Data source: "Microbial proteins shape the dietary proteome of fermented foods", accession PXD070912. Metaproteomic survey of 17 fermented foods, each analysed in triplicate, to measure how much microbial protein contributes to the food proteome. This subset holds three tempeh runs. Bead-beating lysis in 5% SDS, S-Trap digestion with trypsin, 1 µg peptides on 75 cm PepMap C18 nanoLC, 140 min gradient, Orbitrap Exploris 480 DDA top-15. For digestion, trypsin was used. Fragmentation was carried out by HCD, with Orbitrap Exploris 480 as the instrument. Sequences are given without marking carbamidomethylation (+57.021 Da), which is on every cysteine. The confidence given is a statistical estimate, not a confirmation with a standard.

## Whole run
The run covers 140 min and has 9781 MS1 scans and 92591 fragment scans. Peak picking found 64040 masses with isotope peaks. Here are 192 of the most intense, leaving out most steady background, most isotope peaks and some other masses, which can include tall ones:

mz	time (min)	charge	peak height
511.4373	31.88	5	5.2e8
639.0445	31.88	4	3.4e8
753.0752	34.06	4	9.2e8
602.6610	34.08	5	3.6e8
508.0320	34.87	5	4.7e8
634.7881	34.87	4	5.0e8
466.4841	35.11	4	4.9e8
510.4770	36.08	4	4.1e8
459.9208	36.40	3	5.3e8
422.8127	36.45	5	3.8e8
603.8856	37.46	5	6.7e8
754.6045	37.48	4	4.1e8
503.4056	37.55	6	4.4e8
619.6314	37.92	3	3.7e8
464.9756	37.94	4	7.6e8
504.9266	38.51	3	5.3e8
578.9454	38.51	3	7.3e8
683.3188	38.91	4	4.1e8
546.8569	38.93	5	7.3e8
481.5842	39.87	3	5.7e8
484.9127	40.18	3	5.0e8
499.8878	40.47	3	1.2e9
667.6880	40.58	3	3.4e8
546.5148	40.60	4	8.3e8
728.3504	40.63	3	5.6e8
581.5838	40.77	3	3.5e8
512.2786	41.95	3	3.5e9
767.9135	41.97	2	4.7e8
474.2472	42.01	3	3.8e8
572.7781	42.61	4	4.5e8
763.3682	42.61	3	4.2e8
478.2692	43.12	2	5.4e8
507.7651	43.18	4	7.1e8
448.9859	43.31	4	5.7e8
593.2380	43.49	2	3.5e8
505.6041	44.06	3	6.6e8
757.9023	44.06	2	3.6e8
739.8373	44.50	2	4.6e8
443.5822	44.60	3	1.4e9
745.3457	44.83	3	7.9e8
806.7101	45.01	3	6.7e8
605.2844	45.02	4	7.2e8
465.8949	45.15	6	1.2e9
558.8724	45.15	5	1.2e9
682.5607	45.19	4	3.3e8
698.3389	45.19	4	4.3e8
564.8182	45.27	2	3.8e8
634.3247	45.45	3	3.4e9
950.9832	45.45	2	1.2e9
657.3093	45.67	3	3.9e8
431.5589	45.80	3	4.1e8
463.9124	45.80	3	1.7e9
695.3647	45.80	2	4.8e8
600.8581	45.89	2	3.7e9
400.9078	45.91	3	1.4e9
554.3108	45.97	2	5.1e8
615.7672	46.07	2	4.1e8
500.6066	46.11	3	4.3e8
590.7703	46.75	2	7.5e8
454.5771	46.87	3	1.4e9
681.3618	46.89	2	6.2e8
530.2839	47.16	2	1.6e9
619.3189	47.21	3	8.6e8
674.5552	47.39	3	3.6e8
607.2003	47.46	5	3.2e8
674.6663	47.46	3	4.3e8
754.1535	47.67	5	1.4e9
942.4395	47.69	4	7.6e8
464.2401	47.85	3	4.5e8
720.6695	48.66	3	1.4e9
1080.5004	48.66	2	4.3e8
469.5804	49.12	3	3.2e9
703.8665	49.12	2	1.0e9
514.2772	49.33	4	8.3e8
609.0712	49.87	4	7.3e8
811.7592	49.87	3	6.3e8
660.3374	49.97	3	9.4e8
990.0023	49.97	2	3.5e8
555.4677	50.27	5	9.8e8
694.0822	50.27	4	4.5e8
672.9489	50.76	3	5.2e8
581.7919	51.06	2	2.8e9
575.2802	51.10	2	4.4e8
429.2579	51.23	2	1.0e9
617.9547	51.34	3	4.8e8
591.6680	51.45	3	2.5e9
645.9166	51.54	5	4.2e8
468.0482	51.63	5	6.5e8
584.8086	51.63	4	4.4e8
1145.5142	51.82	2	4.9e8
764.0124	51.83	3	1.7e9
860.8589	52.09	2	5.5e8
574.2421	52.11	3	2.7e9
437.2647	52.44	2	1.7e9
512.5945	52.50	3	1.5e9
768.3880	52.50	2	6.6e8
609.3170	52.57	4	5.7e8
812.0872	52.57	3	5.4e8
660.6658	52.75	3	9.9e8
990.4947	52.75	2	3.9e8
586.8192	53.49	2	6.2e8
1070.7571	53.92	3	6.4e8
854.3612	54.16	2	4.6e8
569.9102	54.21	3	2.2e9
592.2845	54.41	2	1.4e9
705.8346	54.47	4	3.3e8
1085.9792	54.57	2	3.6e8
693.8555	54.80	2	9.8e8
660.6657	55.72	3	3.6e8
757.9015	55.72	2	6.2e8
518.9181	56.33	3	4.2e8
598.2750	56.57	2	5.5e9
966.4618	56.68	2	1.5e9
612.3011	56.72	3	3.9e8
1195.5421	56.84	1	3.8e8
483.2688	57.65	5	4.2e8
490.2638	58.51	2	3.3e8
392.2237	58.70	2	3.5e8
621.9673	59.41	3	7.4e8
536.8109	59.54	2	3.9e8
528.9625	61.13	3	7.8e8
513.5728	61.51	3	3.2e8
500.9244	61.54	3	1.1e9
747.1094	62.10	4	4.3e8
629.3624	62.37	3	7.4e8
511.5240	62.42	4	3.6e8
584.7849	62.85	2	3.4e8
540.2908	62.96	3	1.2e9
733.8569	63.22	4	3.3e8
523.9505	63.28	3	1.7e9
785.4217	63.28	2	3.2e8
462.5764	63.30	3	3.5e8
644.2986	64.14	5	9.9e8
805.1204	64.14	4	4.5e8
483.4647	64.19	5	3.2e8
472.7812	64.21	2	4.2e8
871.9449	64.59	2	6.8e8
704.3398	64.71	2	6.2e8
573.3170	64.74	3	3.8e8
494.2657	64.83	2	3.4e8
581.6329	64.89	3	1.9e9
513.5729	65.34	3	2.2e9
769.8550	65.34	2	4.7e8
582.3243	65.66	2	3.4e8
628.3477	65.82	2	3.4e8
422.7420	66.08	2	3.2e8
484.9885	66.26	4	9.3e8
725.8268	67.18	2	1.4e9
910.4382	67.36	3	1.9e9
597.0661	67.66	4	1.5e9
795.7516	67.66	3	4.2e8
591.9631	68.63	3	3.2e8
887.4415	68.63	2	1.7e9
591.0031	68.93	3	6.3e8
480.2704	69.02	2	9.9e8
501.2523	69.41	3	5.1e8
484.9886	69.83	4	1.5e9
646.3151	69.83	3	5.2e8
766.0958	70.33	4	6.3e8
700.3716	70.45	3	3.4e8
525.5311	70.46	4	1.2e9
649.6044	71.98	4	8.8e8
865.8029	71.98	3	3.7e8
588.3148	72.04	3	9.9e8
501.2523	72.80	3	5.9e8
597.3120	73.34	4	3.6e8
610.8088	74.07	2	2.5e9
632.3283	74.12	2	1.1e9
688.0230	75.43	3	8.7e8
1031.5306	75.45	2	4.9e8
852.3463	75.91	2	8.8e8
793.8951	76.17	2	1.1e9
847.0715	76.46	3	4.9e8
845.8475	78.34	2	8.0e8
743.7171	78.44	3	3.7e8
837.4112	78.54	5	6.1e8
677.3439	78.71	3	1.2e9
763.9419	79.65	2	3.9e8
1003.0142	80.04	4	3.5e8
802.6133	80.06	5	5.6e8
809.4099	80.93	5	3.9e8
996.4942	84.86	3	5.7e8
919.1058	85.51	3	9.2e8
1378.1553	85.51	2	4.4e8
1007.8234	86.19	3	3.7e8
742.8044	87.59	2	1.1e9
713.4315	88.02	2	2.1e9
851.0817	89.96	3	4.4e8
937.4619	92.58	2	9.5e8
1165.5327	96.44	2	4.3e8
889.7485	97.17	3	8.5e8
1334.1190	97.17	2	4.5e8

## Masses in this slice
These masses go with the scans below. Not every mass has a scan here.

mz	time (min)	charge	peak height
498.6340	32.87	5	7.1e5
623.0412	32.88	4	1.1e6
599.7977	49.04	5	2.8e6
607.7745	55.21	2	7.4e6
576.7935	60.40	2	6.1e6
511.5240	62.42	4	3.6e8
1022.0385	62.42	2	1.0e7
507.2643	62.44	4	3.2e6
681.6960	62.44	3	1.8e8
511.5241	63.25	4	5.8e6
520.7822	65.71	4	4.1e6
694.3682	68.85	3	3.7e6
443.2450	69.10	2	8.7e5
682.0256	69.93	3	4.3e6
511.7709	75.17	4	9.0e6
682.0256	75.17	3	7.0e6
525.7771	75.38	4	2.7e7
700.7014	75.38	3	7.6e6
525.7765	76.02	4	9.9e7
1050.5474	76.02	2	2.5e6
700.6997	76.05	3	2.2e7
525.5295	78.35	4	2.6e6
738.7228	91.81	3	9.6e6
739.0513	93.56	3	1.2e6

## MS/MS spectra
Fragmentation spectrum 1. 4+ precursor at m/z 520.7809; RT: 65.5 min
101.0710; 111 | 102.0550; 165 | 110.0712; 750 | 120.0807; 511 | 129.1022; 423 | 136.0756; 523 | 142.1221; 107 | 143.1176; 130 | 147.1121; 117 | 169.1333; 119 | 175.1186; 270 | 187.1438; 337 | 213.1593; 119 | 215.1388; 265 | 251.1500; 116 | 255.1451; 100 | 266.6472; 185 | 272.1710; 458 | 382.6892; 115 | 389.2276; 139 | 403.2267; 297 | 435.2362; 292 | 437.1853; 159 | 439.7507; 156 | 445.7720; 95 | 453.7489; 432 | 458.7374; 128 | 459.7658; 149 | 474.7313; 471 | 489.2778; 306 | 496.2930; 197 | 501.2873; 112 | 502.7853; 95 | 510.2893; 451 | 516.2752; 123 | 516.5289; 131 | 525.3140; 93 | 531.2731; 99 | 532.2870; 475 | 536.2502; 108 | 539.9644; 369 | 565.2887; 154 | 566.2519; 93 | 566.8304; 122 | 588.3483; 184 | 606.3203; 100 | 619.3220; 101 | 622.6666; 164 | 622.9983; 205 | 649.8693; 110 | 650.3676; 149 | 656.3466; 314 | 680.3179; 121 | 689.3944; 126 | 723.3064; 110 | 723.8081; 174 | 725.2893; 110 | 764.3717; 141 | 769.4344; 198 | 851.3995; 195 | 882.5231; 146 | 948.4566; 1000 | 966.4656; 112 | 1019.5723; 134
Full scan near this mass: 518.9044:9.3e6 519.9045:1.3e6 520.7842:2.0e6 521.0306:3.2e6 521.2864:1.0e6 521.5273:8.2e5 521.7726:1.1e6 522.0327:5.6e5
Candidates, best first:
- LTLNRNGLHLPS[Dehydrated]YSPYPR | about even, 50%
- LTLNRNGLHLPSYS[Dehydrated]PYPR | less likely, 30%
Same sequence; the site is what is uncertain.
Explained peaks for the first candidate: 175.1186 y_1+, 272.1710 y_2+, 435.2362 y_3+, 532.2870 y_4+, 266.6472 y_4++, 619.3220 y_5+, 851.3995 y_7+, 948.4566 y_8+, 474.7313 y_8++, 531.2731 y_9++, 656.3466 y_11++, 622.6666 y_16+++, 215.1388 b_2+, 769.4344 b_7+, 882.5231 b_8+, 1019.5723 b_9+, 510.2893 b_9++, 566.8304 b_10++, 649.8693 b_12++, 255.1451 y_2-NH3+, 764.3717 y_6-H2O+, 382.6892 y_6-H2O++, 501.2873 b_9-H2O++, 187.1438 a_2+, 516.2752 parent-H2O++++, 516.5289 parent-NH3++++, 251.1500 internal LH, 110.0712 immonium H, 136.0756 immonium Y, 622.9983 y_16+++ iso1, 650.3676 b_12++ iso1

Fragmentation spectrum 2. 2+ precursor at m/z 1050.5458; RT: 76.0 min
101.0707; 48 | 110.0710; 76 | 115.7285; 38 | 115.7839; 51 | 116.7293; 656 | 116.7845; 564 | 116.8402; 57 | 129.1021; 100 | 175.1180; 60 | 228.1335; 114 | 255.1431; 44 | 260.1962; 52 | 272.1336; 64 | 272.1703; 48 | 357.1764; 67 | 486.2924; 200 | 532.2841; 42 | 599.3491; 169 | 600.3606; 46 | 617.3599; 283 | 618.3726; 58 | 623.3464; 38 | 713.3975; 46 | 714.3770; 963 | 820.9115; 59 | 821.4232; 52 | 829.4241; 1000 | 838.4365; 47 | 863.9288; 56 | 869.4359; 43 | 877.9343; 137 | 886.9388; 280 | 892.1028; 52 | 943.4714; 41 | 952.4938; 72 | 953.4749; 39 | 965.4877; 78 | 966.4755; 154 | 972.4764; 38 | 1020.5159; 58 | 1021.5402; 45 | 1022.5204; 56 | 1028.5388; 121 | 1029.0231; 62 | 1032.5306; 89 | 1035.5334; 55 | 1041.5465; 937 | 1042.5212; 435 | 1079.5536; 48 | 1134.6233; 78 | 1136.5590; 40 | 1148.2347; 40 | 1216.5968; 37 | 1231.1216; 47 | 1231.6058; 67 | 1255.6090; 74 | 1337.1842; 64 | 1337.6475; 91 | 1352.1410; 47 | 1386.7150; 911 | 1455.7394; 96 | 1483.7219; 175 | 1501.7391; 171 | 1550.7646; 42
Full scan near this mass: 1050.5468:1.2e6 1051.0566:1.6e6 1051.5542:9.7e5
Candidates, best first:
- LTLN[Deamidated]RN[Deamidated]GLHLPSYSPYPR | almost certain, 99%
Explained peaks: 175.1180 y_1+, 272.1703 y_2+, 532.2841 y_4+, 966.4755 y_8+, 1079.5536 y_9+, 1216.5968 y_10+, 1386.7150 y_12+, 1501.7391 y_13+, 829.4241 y_14++, 886.9388 y_15++, 943.4714 y_16++, 599.3491 b_5+, 714.3770 b_6+, 1021.5402 b_9+, 1134.6233 b_10+, 255.1431 y_2-NH3+, 1483.7219 y_13-H2O+, 820.9115 y_14-NH3++, 877.9343 y_15-H2O++, 1041.5465 parent-H2O++, 272.1336 internal N[Deamidated]R, 110.0710 immonium H

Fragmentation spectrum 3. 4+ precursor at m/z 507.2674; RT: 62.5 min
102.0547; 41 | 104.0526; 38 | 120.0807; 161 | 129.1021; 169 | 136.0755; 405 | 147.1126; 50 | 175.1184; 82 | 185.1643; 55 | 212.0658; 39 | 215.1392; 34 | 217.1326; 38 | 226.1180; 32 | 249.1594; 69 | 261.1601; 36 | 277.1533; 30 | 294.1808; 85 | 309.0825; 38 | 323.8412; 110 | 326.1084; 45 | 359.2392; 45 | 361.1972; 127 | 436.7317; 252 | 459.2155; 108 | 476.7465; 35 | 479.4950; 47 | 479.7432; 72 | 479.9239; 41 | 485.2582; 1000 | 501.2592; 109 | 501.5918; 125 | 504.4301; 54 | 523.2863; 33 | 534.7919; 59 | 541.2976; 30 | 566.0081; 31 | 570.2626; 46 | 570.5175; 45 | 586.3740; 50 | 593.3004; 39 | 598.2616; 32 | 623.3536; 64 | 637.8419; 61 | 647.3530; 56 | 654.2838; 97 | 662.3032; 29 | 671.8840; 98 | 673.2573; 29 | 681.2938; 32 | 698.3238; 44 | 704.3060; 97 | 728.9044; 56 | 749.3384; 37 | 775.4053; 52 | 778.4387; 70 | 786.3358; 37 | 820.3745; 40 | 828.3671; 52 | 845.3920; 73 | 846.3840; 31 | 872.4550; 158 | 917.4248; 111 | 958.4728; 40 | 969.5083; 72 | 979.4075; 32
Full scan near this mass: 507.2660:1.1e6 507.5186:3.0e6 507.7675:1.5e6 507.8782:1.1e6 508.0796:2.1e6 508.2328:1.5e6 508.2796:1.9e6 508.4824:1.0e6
Candidates, best first:
- NNN[Ammonia-loss]PFKFLVPPQESQKR | less likely, 30%
- N[Ammonia-loss]NNPFKFLVPPQESQKR | less likely, 25%
- NN[Ammonia-loss]NPFKFLVPPQESQKR | less likely, 25%
Same sequence; the site is what is uncertain.
Explained peaks for the first candidate: 175.1184 y_1+, 775.4053 y_6+, 872.4550 y_7+, 436.7317 y_7++, 969.5083 y_8+, 485.2582 y_8++, 323.8412 y_8+++, 534.7919 y_9++, 326.1084 b_3+, 698.3238 b_6+, 845.3920 b_7+, 958.4728 b_8+, 479.7432 b_8++, 476.7465 y_8-NH3++, 212.0658 b_2-NH3+, 309.0825 b_3-NH3+, 681.2938 b_6-NH3+, 828.3671 b_7-NH3+, 226.1180 internal PQ, 261.1601 internal FL, 294.1808 internal VPP, 102.0547 immonium E, 120.0807 immonium F

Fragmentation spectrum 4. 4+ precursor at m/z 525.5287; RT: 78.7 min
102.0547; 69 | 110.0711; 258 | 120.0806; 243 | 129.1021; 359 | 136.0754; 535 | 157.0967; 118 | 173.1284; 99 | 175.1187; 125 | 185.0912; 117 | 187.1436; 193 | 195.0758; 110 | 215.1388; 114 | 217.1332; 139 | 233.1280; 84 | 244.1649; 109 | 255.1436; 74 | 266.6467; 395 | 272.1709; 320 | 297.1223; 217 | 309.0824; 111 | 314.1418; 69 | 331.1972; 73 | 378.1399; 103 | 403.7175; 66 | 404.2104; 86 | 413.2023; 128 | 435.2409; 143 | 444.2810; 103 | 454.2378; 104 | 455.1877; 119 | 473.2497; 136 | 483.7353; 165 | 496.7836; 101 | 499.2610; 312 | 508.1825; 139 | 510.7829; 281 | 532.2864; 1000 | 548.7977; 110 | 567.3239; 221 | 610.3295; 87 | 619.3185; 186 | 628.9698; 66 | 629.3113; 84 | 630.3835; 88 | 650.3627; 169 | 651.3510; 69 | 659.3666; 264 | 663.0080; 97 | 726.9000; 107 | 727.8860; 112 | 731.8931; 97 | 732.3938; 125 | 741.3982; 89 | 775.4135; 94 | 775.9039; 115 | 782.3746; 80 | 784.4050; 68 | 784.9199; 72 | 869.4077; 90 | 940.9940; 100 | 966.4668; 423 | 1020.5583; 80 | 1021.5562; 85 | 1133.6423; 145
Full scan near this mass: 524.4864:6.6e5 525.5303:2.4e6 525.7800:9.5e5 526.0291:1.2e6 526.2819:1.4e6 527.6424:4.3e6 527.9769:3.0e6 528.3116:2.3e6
Against scan 2, this peptide measures about 0.99 Da lighter. Shared peaks include that scan's y_1+, y_2+, y_4+ and y_8+. Moved by the same mass: that scan's b_9+ to 1020.5583, b_10+ to 1133.6423.
Candidates, best first:
- LTLNRN[Deamidated]GLHLPSYSPYPR | more likely than not, 80%
- LTLN[Deamidated]RNGLHLPSYSPYPR | less likely, 15%
Same sequence; the site is what is uncertain.
Explained peaks for the first candidate: 175.1187 y_1+, 272.1709 y_2+, 532.2864 y_4+, 266.6467 y_4++, 619.3185 y_5+, 782.3746 y_6+, 869.4077 y_7+, 966.4668 y_8+, 483.7353 y_8++, 215.1388 b_2+, 1020.5583 b_9+, 510.7829 b_9++, 1133.6423 b_10+, 567.3239 b_10++, 659.3666 b_12++, 784.4050 b_14++, 255.1436 y_2-NH3+, 650.3627 b_12-H2O++, 731.8931 b_13-H2O++, 775.4135 b_14-H2O++, 775.9039 b_14-NH3++, 187.1436 a_2+, 157.0967 internal PS-CO, 185.0912 internal PS, 499.2610 internal LNRN[Deamidated], 110.0711 immonium H, 136.0754 immonium Y, 732.3938 b_13-H2O++ iso1, 1021.5562 b_9+ iso1

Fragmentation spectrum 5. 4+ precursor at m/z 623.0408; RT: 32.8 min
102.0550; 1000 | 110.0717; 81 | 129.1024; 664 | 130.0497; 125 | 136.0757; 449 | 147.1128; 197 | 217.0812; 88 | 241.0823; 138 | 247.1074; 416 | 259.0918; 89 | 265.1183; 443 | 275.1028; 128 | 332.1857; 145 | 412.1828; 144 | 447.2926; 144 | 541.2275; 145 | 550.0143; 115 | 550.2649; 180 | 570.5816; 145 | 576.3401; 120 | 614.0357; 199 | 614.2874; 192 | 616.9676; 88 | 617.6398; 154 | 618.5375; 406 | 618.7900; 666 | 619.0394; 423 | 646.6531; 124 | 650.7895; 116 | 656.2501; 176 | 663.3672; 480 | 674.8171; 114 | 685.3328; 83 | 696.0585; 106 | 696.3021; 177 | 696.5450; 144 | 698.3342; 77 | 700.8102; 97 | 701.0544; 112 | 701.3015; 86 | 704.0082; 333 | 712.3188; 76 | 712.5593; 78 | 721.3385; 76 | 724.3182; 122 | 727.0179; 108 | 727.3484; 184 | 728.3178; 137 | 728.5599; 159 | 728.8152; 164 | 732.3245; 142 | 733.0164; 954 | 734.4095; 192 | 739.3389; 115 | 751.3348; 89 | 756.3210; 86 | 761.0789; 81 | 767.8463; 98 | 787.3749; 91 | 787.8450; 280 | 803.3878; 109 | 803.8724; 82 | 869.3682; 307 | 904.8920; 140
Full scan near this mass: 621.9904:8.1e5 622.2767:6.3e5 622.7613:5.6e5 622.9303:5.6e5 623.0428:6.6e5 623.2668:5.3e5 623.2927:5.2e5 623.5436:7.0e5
Candidates, best first:
- EYSGDASHKSKEASDYASETAKK | almost certain, 99%
Explained peaks: 147.1128 y_1+, 447.2926 y_4+, 576.3401 y_5+, 663.3672 y_6+, 332.1857 y_6++, 734.4095 y_7+, 550.2649 y_10++, 646.6531 y_18+++, 704.0082 y_20+++, 733.0164 y_21+++, 550.0143 y_21++++, 787.3749 y_22+++, 739.3389 b_14++, 129.1024 y_1-H2O+, 275.1028 b_2-H2O+, 787.8450 b_15-H2O++, 869.3682 b_16-H2O++, 904.8920 b_17-H2O++, 102.0550 a_1+, 265.1183 a_2+, 618.5375 parent-H2O++++, 618.7900 parent-NH3++++, 217.0812 internal SE, 110.0717 immonium H, 136.0757 immonium Y, 619.0394 parent-NH3++++ iso1

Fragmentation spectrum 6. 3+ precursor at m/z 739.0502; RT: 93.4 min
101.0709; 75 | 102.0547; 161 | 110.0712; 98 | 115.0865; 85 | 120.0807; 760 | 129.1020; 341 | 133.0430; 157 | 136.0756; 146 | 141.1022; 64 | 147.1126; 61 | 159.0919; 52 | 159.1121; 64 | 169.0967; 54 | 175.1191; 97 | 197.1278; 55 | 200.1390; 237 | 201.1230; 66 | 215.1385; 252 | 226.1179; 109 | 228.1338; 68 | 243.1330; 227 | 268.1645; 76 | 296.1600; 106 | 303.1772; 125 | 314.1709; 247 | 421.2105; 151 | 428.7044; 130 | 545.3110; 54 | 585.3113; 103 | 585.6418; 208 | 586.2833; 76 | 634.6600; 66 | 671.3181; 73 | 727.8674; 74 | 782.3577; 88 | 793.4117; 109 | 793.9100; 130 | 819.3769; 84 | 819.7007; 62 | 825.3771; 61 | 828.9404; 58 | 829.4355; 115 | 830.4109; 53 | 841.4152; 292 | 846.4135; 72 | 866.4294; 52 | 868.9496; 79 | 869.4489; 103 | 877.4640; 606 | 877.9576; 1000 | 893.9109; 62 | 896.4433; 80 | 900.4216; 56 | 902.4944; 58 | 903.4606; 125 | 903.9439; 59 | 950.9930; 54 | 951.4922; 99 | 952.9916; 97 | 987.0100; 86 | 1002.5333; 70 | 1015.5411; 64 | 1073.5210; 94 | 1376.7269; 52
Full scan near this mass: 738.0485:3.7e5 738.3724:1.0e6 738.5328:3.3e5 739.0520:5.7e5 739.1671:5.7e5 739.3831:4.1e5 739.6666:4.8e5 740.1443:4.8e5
Candidates, best first:
- ELAFPAGSAQDIEN[Deamidated]LIKNQR | more likely than not, 65%
- ELAFPAGSAQDIENLIKN[Deamidated]QR | less likely, 15%
Same sequence; the site is what is uncertain.
Explained peaks for the first candidate: 175.1191 y_1+, 303.1772 y_2+, 545.3110 y_4+, 1015.5411 y_8+, 793.9100 y_14++, 829.4355 y_15++, 877.9576 y_16++, 951.4922 y_17++, 634.6600 y_17+++, 987.0100 y_18++, 243.1330 b_2+, 314.1709 b_3+, 868.9496 y_16-H2O++, 869.4489 y_16-NH3++, 296.1600 b_3-H2O+, 102.0547 a_1+, 215.1385 a_2+, 141.1022 internal PA-CO, 169.0967 internal PA, 226.1179 internal PAG, 101.0709 immonium Q, 120.0807 immonium F

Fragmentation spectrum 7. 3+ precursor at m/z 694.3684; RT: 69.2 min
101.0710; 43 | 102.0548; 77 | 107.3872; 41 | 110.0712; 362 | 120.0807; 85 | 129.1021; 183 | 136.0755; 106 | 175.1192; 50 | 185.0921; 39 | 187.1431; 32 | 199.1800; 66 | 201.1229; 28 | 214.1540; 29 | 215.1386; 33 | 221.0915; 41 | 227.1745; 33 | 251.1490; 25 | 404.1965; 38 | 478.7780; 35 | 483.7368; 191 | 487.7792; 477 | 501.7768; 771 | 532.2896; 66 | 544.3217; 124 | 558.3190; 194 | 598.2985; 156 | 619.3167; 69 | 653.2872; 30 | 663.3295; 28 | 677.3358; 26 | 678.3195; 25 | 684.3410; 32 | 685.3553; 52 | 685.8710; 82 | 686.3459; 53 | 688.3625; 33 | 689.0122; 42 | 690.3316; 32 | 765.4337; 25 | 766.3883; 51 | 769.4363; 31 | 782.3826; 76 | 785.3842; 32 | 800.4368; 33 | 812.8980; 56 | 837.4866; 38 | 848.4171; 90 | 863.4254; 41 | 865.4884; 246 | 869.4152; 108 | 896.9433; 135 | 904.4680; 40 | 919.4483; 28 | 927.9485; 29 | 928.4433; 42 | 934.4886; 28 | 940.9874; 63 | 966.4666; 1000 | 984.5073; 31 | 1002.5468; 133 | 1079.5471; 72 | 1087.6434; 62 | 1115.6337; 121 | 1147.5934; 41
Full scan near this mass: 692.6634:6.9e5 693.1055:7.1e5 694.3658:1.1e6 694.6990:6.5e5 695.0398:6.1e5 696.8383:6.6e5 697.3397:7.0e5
Candidates, best first: unidentified

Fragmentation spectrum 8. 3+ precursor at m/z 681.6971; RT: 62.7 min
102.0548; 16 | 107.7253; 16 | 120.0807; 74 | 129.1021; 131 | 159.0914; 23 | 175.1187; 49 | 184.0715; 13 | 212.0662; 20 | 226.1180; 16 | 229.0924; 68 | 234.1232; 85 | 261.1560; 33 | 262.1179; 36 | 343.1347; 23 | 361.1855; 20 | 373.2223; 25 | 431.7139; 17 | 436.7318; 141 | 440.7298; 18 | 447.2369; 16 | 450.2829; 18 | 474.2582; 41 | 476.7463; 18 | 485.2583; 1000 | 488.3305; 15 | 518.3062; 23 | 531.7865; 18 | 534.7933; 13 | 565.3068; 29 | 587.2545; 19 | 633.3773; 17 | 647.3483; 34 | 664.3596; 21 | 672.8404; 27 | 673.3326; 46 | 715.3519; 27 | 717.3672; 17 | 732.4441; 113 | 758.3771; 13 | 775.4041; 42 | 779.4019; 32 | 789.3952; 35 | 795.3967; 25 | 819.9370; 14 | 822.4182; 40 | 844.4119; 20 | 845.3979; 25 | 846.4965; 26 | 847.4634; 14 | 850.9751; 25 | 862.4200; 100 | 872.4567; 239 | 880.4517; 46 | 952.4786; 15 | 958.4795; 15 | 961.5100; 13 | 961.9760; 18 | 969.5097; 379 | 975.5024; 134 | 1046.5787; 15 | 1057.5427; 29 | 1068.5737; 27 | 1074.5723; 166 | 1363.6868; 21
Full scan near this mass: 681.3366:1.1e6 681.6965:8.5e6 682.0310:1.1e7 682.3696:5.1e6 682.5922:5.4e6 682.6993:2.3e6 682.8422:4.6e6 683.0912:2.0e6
Candidates, best first:
- NNNPFKFLVPPQESQKR | almost certain, 99%
Explained peaks: 175.1187 y_1+, 518.3062 y_4+, 647.3483 y_5+, 775.4041 y_6+, 872.4567 y_7+, 436.7318 y_7++, 969.5097 y_8+, 485.2583 y_8++, 1068.5737 y_9+, 534.7933 y_9++, 850.9751 y_14++, 229.0924 b_2+, 343.1347 b_3+, 587.2545 b_5+, 715.3519 b_6+, 862.4200 b_7+, 431.7139 b_7++, 975.5024 b_8+, 1074.5723 b_9+, 758.3771 y_6-NH3+, 952.4786 y_8-NH3+, 476.7463 y_8-NH3++, 212.0662 b_2-NH3+, 844.4119 b_7-H2O+, 845.3979 b_7-NH3+, 958.4795 b_8-NH3+, 1057.5427 b_9-NH3+, 1046.5787 a_9+, 226.1180 internal PQ, 373.2223 internal PFK, 633.3773 internal PFKFL, 732.4441 internal PFKFLV, 102.0548 immonium E, 120.0807 immonium F
Likely co-fragmented peptide: NFVSEKVNDMAKPEASVTDVDFKR/4 at m/z 682.34, with 262.1179 b_2+, 361.1855 b_3+, 450.2829 y_3+, 565.3068 y_4+, 779.4019 y_6+, 880.4517 y_7+, 1363.6868 y_12+

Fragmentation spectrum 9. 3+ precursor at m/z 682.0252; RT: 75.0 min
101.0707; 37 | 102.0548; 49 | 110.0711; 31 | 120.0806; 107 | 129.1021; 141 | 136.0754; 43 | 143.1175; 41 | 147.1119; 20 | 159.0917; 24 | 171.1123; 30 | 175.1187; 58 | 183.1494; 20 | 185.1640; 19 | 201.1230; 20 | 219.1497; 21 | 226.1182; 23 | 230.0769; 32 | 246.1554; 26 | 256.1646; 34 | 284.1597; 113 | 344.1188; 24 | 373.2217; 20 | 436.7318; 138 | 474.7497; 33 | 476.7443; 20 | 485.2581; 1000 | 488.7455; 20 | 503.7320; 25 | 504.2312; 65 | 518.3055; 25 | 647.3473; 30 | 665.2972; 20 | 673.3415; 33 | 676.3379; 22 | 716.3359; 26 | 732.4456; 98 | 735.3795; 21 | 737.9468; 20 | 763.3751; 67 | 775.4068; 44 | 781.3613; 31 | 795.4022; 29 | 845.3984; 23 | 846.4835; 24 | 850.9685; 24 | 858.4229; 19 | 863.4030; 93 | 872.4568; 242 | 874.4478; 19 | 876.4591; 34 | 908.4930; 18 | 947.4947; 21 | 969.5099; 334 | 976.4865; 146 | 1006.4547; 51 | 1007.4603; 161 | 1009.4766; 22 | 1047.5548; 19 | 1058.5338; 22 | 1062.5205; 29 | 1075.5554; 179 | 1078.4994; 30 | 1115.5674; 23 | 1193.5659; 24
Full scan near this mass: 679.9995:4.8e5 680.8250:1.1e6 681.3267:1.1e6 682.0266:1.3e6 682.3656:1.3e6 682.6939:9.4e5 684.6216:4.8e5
Relative to scan 8, the neutral mass is about 0.98 Da heavier. Recurring here: scan 8's y_4+, y_5+, y_6+, y_7+, y_7++, y_8+, y_8++ and y_14++. Shifted by that mass: that scan's b_2+ to 230.0769, b_3+ to 344.1188, b_6+ to 716.3359, b_7+ to 863.4030, b_8+ to 976.4865.
Candidates, best first:
- N[Deamidated]NNPFKFLVPPQESQKR | about even, 60%
- NN[Deamidated]NPFKFLVPPQESQKR | less likely, 30%
- NNN[Deamidated]PFKFLVPPQESQKR | less likely, 5%
Same sequence; the site is what is uncertain.
Explained peaks for the first candidate: 175.1187 y_1+, 518.3055 y_4+, 647.3473 y_5+, 775.4068 y_6+, 872.4568 y_7+, 436.7318 y_7++, 969.5099 y_8+, 485.2581 y_8++, 850.9685 y_14++, 230.0769 b_2+, 344.1188 b_3+, 716.3359 b_6+, 863.4030 b_7+, 976.4865 b_8+, 488.7455 b_8++, 1075.5554 b_9+, 476.7443 y_8-NH3++, 845.3984 b_7-H2O+, 1058.5338 b_9-NH3+, 1047.5548 a_9+, 226.1182 internal PQ, 373.2217 internal PFK, 732.4456 internal PFKFLV, 101.0707 immonium Q, 102.0548 immonium E, 120.0806 immonium F

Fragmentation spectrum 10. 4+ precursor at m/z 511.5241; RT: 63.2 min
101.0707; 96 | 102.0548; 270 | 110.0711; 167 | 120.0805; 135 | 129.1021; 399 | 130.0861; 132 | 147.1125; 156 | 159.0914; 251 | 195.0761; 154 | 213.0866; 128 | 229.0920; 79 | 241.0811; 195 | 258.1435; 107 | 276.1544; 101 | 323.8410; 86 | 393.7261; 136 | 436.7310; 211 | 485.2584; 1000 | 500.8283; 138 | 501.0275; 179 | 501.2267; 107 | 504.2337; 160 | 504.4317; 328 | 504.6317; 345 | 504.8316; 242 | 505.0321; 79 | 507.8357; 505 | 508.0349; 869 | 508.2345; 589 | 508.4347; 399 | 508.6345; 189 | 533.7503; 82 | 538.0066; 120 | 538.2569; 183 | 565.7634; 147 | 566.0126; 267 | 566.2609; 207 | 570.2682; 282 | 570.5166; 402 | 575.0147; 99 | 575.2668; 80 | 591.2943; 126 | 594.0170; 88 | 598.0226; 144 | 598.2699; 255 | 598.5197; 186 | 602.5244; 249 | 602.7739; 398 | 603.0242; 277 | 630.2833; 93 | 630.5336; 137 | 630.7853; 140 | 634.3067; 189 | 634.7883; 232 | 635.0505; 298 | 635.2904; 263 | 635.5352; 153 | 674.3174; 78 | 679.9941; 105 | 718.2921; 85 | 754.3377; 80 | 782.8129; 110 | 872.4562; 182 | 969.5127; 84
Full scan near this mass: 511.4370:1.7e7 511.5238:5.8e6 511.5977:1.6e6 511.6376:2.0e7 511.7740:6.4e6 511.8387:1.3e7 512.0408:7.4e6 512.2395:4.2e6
Same neutral mass as scan 8, in a different charge state. The peaks in common include that scan's b_2+, y_7+, y_7++, y_8+ and y_8++.
Candidates, best first:
- NNNPFKFLVPPQESQKR | about even, 60%
Explained peaks: 872.4562 y_7+, 436.7310 y_7++, 969.5127 y_8+, 485.2584 y_8++, 323.8410 y_8+++, 229.0920 b_2+, 101.0707 immonium Q, 102.0548 immonium E, 120.0805 immonium F

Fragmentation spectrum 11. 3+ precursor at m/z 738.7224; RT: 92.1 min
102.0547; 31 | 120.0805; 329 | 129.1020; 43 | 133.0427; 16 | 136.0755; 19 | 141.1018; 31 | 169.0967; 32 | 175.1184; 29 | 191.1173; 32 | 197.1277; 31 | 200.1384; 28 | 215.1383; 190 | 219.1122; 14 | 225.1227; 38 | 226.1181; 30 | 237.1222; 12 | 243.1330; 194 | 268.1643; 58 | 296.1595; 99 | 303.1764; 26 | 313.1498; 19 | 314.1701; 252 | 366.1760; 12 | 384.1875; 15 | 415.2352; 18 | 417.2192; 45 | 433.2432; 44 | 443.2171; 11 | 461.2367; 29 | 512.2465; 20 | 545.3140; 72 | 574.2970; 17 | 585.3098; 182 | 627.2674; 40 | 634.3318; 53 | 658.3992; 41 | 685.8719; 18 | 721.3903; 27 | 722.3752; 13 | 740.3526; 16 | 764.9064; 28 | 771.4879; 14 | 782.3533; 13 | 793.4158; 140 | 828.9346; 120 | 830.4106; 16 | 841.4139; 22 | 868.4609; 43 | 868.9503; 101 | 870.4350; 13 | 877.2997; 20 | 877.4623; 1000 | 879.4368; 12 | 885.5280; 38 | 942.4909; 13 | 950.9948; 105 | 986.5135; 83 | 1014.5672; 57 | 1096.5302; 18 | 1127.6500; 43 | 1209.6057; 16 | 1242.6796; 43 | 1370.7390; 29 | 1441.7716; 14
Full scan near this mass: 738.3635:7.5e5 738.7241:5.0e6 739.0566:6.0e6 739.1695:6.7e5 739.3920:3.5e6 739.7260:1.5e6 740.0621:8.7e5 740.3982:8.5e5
Candidates, best first:
- ELAFPAGSAQDIENLIKNQR | almost certain, 99%
Explained peaks: 175.1184 y_1+, 303.1764 y_2+, 417.2192 y_3+, 545.3140 y_4+, 658.3992 y_5+, 771.4879 y_6+, 885.5280 y_7+, 1014.5672 y_8+, 1127.6500 y_9+, 1242.6796 y_10+, 1370.7390 y_11+, 685.8719 y_11++, 1441.7716 y_12+, 721.3903 y_12++, 764.9064 y_13++, 793.4158 y_14++, 828.9346 y_15++, 877.4623 y_16++, 950.9948 y_17++, 634.3318 y_17+++, 986.5135 y_18++, 243.1330 b_2+, 314.1701 b_3+, 461.2367 b_4+, 868.4609 y_16-H2O++, 868.9503 y_16-NH3++, 225.1227 b_2-H2O+, 296.1595 b_3-H2O+, 102.0547 a_1+, 215.1383 a_2+, 433.2432 a_4+, 141.1018 internal PA-CO, 169.0967 internal PA, 191.1173 internal AF-CO, 219.1122 internal AF, 226.1181 internal PAG, 313.1498 internal PAGS, 384.1875 internal PAGSA, 512.2465 internal PAGSAQ, 120.0805 immonium F

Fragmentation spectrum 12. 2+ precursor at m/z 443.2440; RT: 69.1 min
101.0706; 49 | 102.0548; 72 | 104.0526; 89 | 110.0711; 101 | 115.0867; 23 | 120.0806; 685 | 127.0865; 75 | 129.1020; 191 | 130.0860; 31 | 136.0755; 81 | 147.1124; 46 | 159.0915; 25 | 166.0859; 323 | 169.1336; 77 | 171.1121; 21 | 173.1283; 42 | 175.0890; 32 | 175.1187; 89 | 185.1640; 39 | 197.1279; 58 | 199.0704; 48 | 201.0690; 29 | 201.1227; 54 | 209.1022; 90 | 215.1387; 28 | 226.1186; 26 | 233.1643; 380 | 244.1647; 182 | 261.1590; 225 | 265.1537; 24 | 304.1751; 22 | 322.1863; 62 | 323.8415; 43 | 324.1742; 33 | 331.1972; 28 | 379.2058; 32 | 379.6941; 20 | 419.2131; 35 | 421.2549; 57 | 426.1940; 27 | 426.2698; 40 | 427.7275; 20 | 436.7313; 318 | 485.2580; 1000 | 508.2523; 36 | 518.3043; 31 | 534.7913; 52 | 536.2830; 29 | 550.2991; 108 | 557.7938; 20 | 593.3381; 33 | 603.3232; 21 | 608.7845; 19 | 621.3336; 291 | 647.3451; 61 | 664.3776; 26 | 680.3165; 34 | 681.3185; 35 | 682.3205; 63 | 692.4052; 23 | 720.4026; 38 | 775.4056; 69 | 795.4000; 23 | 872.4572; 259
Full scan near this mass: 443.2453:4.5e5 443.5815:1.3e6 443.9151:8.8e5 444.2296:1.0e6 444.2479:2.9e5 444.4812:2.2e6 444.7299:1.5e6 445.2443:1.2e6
Candidates, best first:
- HAIVEAVF | almost certain, 99%
Explained peaks: 166.0859 y_1+, 265.1537 y_2+, 209.1022 b_2+, 322.1863 b_3+, 421.2549 b_4+, 550.2991 b_5+, 621.3336 b_6+, 720.4026 b_7+, 304.1751 b_3-H2O+, 603.3232 b_6-H2O+, 593.3381 a_6+, 692.4052 a_7+, 102.0548 immonium E, 110.0711 immonium H, 120.0806 immonium F
Likely co-fragmented peptide: FLVPPQESQKR/3 at m/z 443.58, with 175.1187 y_1+, 261.1590 b_2+, 518.3043 y_4+, 647.3451 y_5+, 775.4056 y_6+, 872.4572 y_7+

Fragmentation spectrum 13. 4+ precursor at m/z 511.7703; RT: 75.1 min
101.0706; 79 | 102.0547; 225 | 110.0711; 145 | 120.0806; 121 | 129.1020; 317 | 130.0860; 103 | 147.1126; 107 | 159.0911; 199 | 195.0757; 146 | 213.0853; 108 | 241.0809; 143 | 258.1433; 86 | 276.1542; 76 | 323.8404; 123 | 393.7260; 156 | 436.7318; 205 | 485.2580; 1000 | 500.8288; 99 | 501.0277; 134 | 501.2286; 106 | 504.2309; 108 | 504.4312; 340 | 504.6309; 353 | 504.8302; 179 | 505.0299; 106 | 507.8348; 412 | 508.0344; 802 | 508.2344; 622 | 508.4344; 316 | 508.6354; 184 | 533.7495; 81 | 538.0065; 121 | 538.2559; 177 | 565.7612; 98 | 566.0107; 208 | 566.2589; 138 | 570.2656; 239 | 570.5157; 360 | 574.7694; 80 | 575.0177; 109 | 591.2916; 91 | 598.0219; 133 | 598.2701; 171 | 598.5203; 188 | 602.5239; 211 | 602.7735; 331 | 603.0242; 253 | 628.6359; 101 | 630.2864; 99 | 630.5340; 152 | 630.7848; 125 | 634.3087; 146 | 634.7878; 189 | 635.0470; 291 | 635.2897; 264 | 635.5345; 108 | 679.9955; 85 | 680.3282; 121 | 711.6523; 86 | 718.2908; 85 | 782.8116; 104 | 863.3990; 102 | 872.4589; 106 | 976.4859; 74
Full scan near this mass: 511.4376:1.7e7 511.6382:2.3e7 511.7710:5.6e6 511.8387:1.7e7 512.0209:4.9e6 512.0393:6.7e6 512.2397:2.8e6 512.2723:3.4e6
Candidates, best first: none found

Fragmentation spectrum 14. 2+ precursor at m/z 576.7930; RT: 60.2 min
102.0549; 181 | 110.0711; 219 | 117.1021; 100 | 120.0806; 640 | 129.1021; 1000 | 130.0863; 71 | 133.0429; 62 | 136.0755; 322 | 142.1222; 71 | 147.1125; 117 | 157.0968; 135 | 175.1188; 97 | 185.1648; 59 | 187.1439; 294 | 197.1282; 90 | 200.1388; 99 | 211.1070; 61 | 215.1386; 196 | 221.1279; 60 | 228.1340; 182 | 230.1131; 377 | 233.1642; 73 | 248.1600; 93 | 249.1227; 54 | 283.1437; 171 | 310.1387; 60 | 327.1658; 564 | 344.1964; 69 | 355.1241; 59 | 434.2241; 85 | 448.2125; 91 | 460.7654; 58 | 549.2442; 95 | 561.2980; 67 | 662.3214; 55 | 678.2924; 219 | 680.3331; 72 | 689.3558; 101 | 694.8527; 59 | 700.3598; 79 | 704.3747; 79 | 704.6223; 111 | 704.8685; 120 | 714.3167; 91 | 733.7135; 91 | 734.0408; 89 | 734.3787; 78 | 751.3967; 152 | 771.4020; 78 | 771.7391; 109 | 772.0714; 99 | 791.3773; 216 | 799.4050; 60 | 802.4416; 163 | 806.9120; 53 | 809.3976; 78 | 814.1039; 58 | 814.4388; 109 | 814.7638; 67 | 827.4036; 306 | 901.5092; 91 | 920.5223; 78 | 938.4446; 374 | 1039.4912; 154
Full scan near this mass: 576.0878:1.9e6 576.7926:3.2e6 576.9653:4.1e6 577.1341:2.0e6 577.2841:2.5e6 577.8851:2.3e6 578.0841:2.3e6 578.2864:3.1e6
Candidates, best first:
- ITFLEDGETK | almost certain, 99%
Explained peaks: 147.1125 y_1+, 248.1600 y_2+, 434.2241 y_4+, 678.2924 y_6+, 791.3773 y_7+, 938.4446 y_8+, 1039.4912 y_9+, 215.1386 b_2+, 129.1021 y_1-H2O+, 130.0863 y_1-NH3+, 197.1282 b_2-H2O+, 344.1964 b_3-H2O+, 187.1439 a_2+, 102.0549 immonium E, 120.0806 immonium F
Likely co-fragmented peptide: VQIEDDKVLQISGER/3 at m/z 576.97, with 175.1188 y_1+, 228.1340 b_2+, 448.2125 y_4+, 561.2980 y_5+, 689.3558 y_6+, 802.4416 y_7+, 901.5092 y_8+

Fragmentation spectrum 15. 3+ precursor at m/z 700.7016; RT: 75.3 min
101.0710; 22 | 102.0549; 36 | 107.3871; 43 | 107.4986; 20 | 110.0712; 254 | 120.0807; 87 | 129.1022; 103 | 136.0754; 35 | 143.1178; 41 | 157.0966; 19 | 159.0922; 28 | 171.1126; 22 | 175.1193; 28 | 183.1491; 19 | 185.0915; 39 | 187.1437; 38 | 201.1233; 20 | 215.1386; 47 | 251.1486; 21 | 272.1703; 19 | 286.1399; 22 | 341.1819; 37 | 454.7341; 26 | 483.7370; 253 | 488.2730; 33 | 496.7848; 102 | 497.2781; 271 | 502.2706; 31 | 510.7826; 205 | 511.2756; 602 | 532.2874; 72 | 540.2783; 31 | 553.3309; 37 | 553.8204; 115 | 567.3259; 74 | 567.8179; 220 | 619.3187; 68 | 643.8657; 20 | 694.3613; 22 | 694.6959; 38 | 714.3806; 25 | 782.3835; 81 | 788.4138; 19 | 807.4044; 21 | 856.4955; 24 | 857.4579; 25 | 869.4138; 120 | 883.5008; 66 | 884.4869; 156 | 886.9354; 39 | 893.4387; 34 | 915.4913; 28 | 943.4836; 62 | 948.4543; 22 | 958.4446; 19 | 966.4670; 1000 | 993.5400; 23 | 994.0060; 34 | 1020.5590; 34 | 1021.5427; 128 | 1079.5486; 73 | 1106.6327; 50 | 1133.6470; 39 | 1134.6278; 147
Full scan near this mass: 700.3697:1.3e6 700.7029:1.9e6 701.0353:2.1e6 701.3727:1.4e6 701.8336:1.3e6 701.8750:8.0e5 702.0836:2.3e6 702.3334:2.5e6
Same neutral mass as scan 2, in a different charge state. Recurring here: that scan's b_10+, y_1+, y_2+, y_4+, y_8+, y_9+, y_15++ and y_16++.
Candidates, best first:
- LTLN[Deamidated]RN[Deamidated]GLHLPSYSPYPR | highly likely, 95%
Explained peaks: 175.1193 y_1+, 272.1703 y_2+, 532.2874 y_4+, 619.3187 y_5+, 782.3835 y_6+, 869.4138 y_7+, 966.4670 y_8+, 483.7370 y_8++, 1079.5486 y_9+, 540.2783 y_9++, 886.9354 y_15++, 943.4836 y_16++, 994.0060 y_17++, 215.1386 b_2+, 714.3806 b_6+, 884.4869 b_8+, 1021.5427 b_9+, 511.2756 b_9++, 1134.6278 b_10+, 567.8179 b_10++, 948.4543 y_8-H2O+, 502.2706 b_9-H2O++, 187.1437 a_2+, 1106.6327 a_10+, 694.6959 parent-H2O+++, 143.1178 internal GL-CO, 157.0966 internal PS-CO, 171.1126 internal GL, 185.0915 internal PS, 251.1486 internal LH, 286.1399 internal N[Deamidated]GL, 110.0712 immonium H, 136.0754 immonium Y

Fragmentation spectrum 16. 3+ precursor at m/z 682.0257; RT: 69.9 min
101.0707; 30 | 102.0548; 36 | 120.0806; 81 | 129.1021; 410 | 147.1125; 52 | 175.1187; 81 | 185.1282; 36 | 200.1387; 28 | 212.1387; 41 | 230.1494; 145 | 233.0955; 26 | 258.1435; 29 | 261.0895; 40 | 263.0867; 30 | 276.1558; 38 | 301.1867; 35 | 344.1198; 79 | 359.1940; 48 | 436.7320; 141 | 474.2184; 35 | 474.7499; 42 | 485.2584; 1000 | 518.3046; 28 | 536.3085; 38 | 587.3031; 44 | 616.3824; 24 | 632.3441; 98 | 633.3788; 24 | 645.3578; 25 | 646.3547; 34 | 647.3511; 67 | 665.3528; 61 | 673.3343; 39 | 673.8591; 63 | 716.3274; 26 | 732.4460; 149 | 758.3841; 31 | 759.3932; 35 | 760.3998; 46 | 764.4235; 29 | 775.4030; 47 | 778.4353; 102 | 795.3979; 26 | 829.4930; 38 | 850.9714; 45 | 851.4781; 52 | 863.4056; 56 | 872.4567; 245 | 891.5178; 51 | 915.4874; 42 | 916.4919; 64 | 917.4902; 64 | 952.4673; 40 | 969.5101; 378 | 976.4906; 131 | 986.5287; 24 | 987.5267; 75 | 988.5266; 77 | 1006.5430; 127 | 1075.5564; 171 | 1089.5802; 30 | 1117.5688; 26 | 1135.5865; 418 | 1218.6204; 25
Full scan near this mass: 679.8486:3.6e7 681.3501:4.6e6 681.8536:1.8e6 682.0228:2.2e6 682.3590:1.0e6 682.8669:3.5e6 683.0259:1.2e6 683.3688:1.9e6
Candidates, best first:
- N[Deamidated]NNPFKFLVPPQESQKR | about even, 45%
- NN[Deamidated]NPFKFLVPPQESQKR | about even, 40%
- NNN[Deamidated]PFKFLVPPQESQKR | less likely, 15%
Same sequence; the site is what is uncertain.
Explained peaks for the first candidate: 175.1187 y_1+, 518.3046 y_4+, 647.3511 y_5+, 775.4030 y_6+, 872.4567 y_7+, 436.7320 y_7++, 969.5101 y_8+, 485.2584 y_8++, 850.9714 y_14++, 344.1198 b_3+, 863.4056 b_7+, 976.4906 b_8+, 1075.5564 b_9+, 758.3841 y_6-NH3+, 633.3788 internal PFKFL, 732.4460 internal PFKFLV, 101.0707 immonium Q, 102.0548 immonium E, 120.0806 immonium F, 851.4781 y_14++ iso1

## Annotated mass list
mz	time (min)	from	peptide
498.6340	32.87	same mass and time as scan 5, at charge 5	EYSGDASHKSKEASDYASETAKK
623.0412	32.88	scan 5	EYSGDASHKSKEASDYASETAKK
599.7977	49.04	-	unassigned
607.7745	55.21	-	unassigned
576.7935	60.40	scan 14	ITFLEDGETK
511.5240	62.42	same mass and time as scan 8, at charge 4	NNNPFKFLVPPQESQKR
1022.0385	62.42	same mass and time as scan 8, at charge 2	NNNPFKFLVPPQESQKR
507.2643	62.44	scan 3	NNN[Ammonia-loss]PFKFLVPPQESQKR (only a guess)
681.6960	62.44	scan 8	NNNPFKFLVPPQESQKR
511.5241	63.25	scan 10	NNNPFKFLVPPQESQKR (uncertain)
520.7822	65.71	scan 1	LTLNRNGLHLPS[Dehydrated]YSPYPR (uncertain)
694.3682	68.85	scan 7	unassigned
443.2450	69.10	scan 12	HAIVEAVF
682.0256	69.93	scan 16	N[Deamidated]NNPFKFLVPPQESQKR (site uncertain)
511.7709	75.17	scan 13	unassigned
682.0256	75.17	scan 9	N[Deamidated]NNPFKFLVPPQESQKR (site uncertain)
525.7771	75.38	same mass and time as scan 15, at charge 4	LTLN[Deamidated]RN[Deamidated]GLHLPSYSPYPR
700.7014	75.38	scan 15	LTLN[Deamidated]RN[Deamidated]GLHLPSYSPYPR
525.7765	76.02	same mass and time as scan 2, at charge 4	LTLN[Deamidated]RN[Deamidated]GLHLPSYSPYPR
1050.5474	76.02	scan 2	LTLN[Deamidated]RN[Deamidated]GLHLPSYSPYPR
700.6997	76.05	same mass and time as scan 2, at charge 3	LTLN[Deamidated]RN[Deamidated]GLHLPSYSPYPR
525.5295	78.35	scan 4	LTLNRN[Deamidated]GLHLPSYSPYPR (site uncertain)
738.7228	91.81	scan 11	ELAFPAGSAQDIENLIKNQR
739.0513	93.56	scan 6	ELAFPAGSAQDIEN[Deamidated]LIKNQR (uncertain)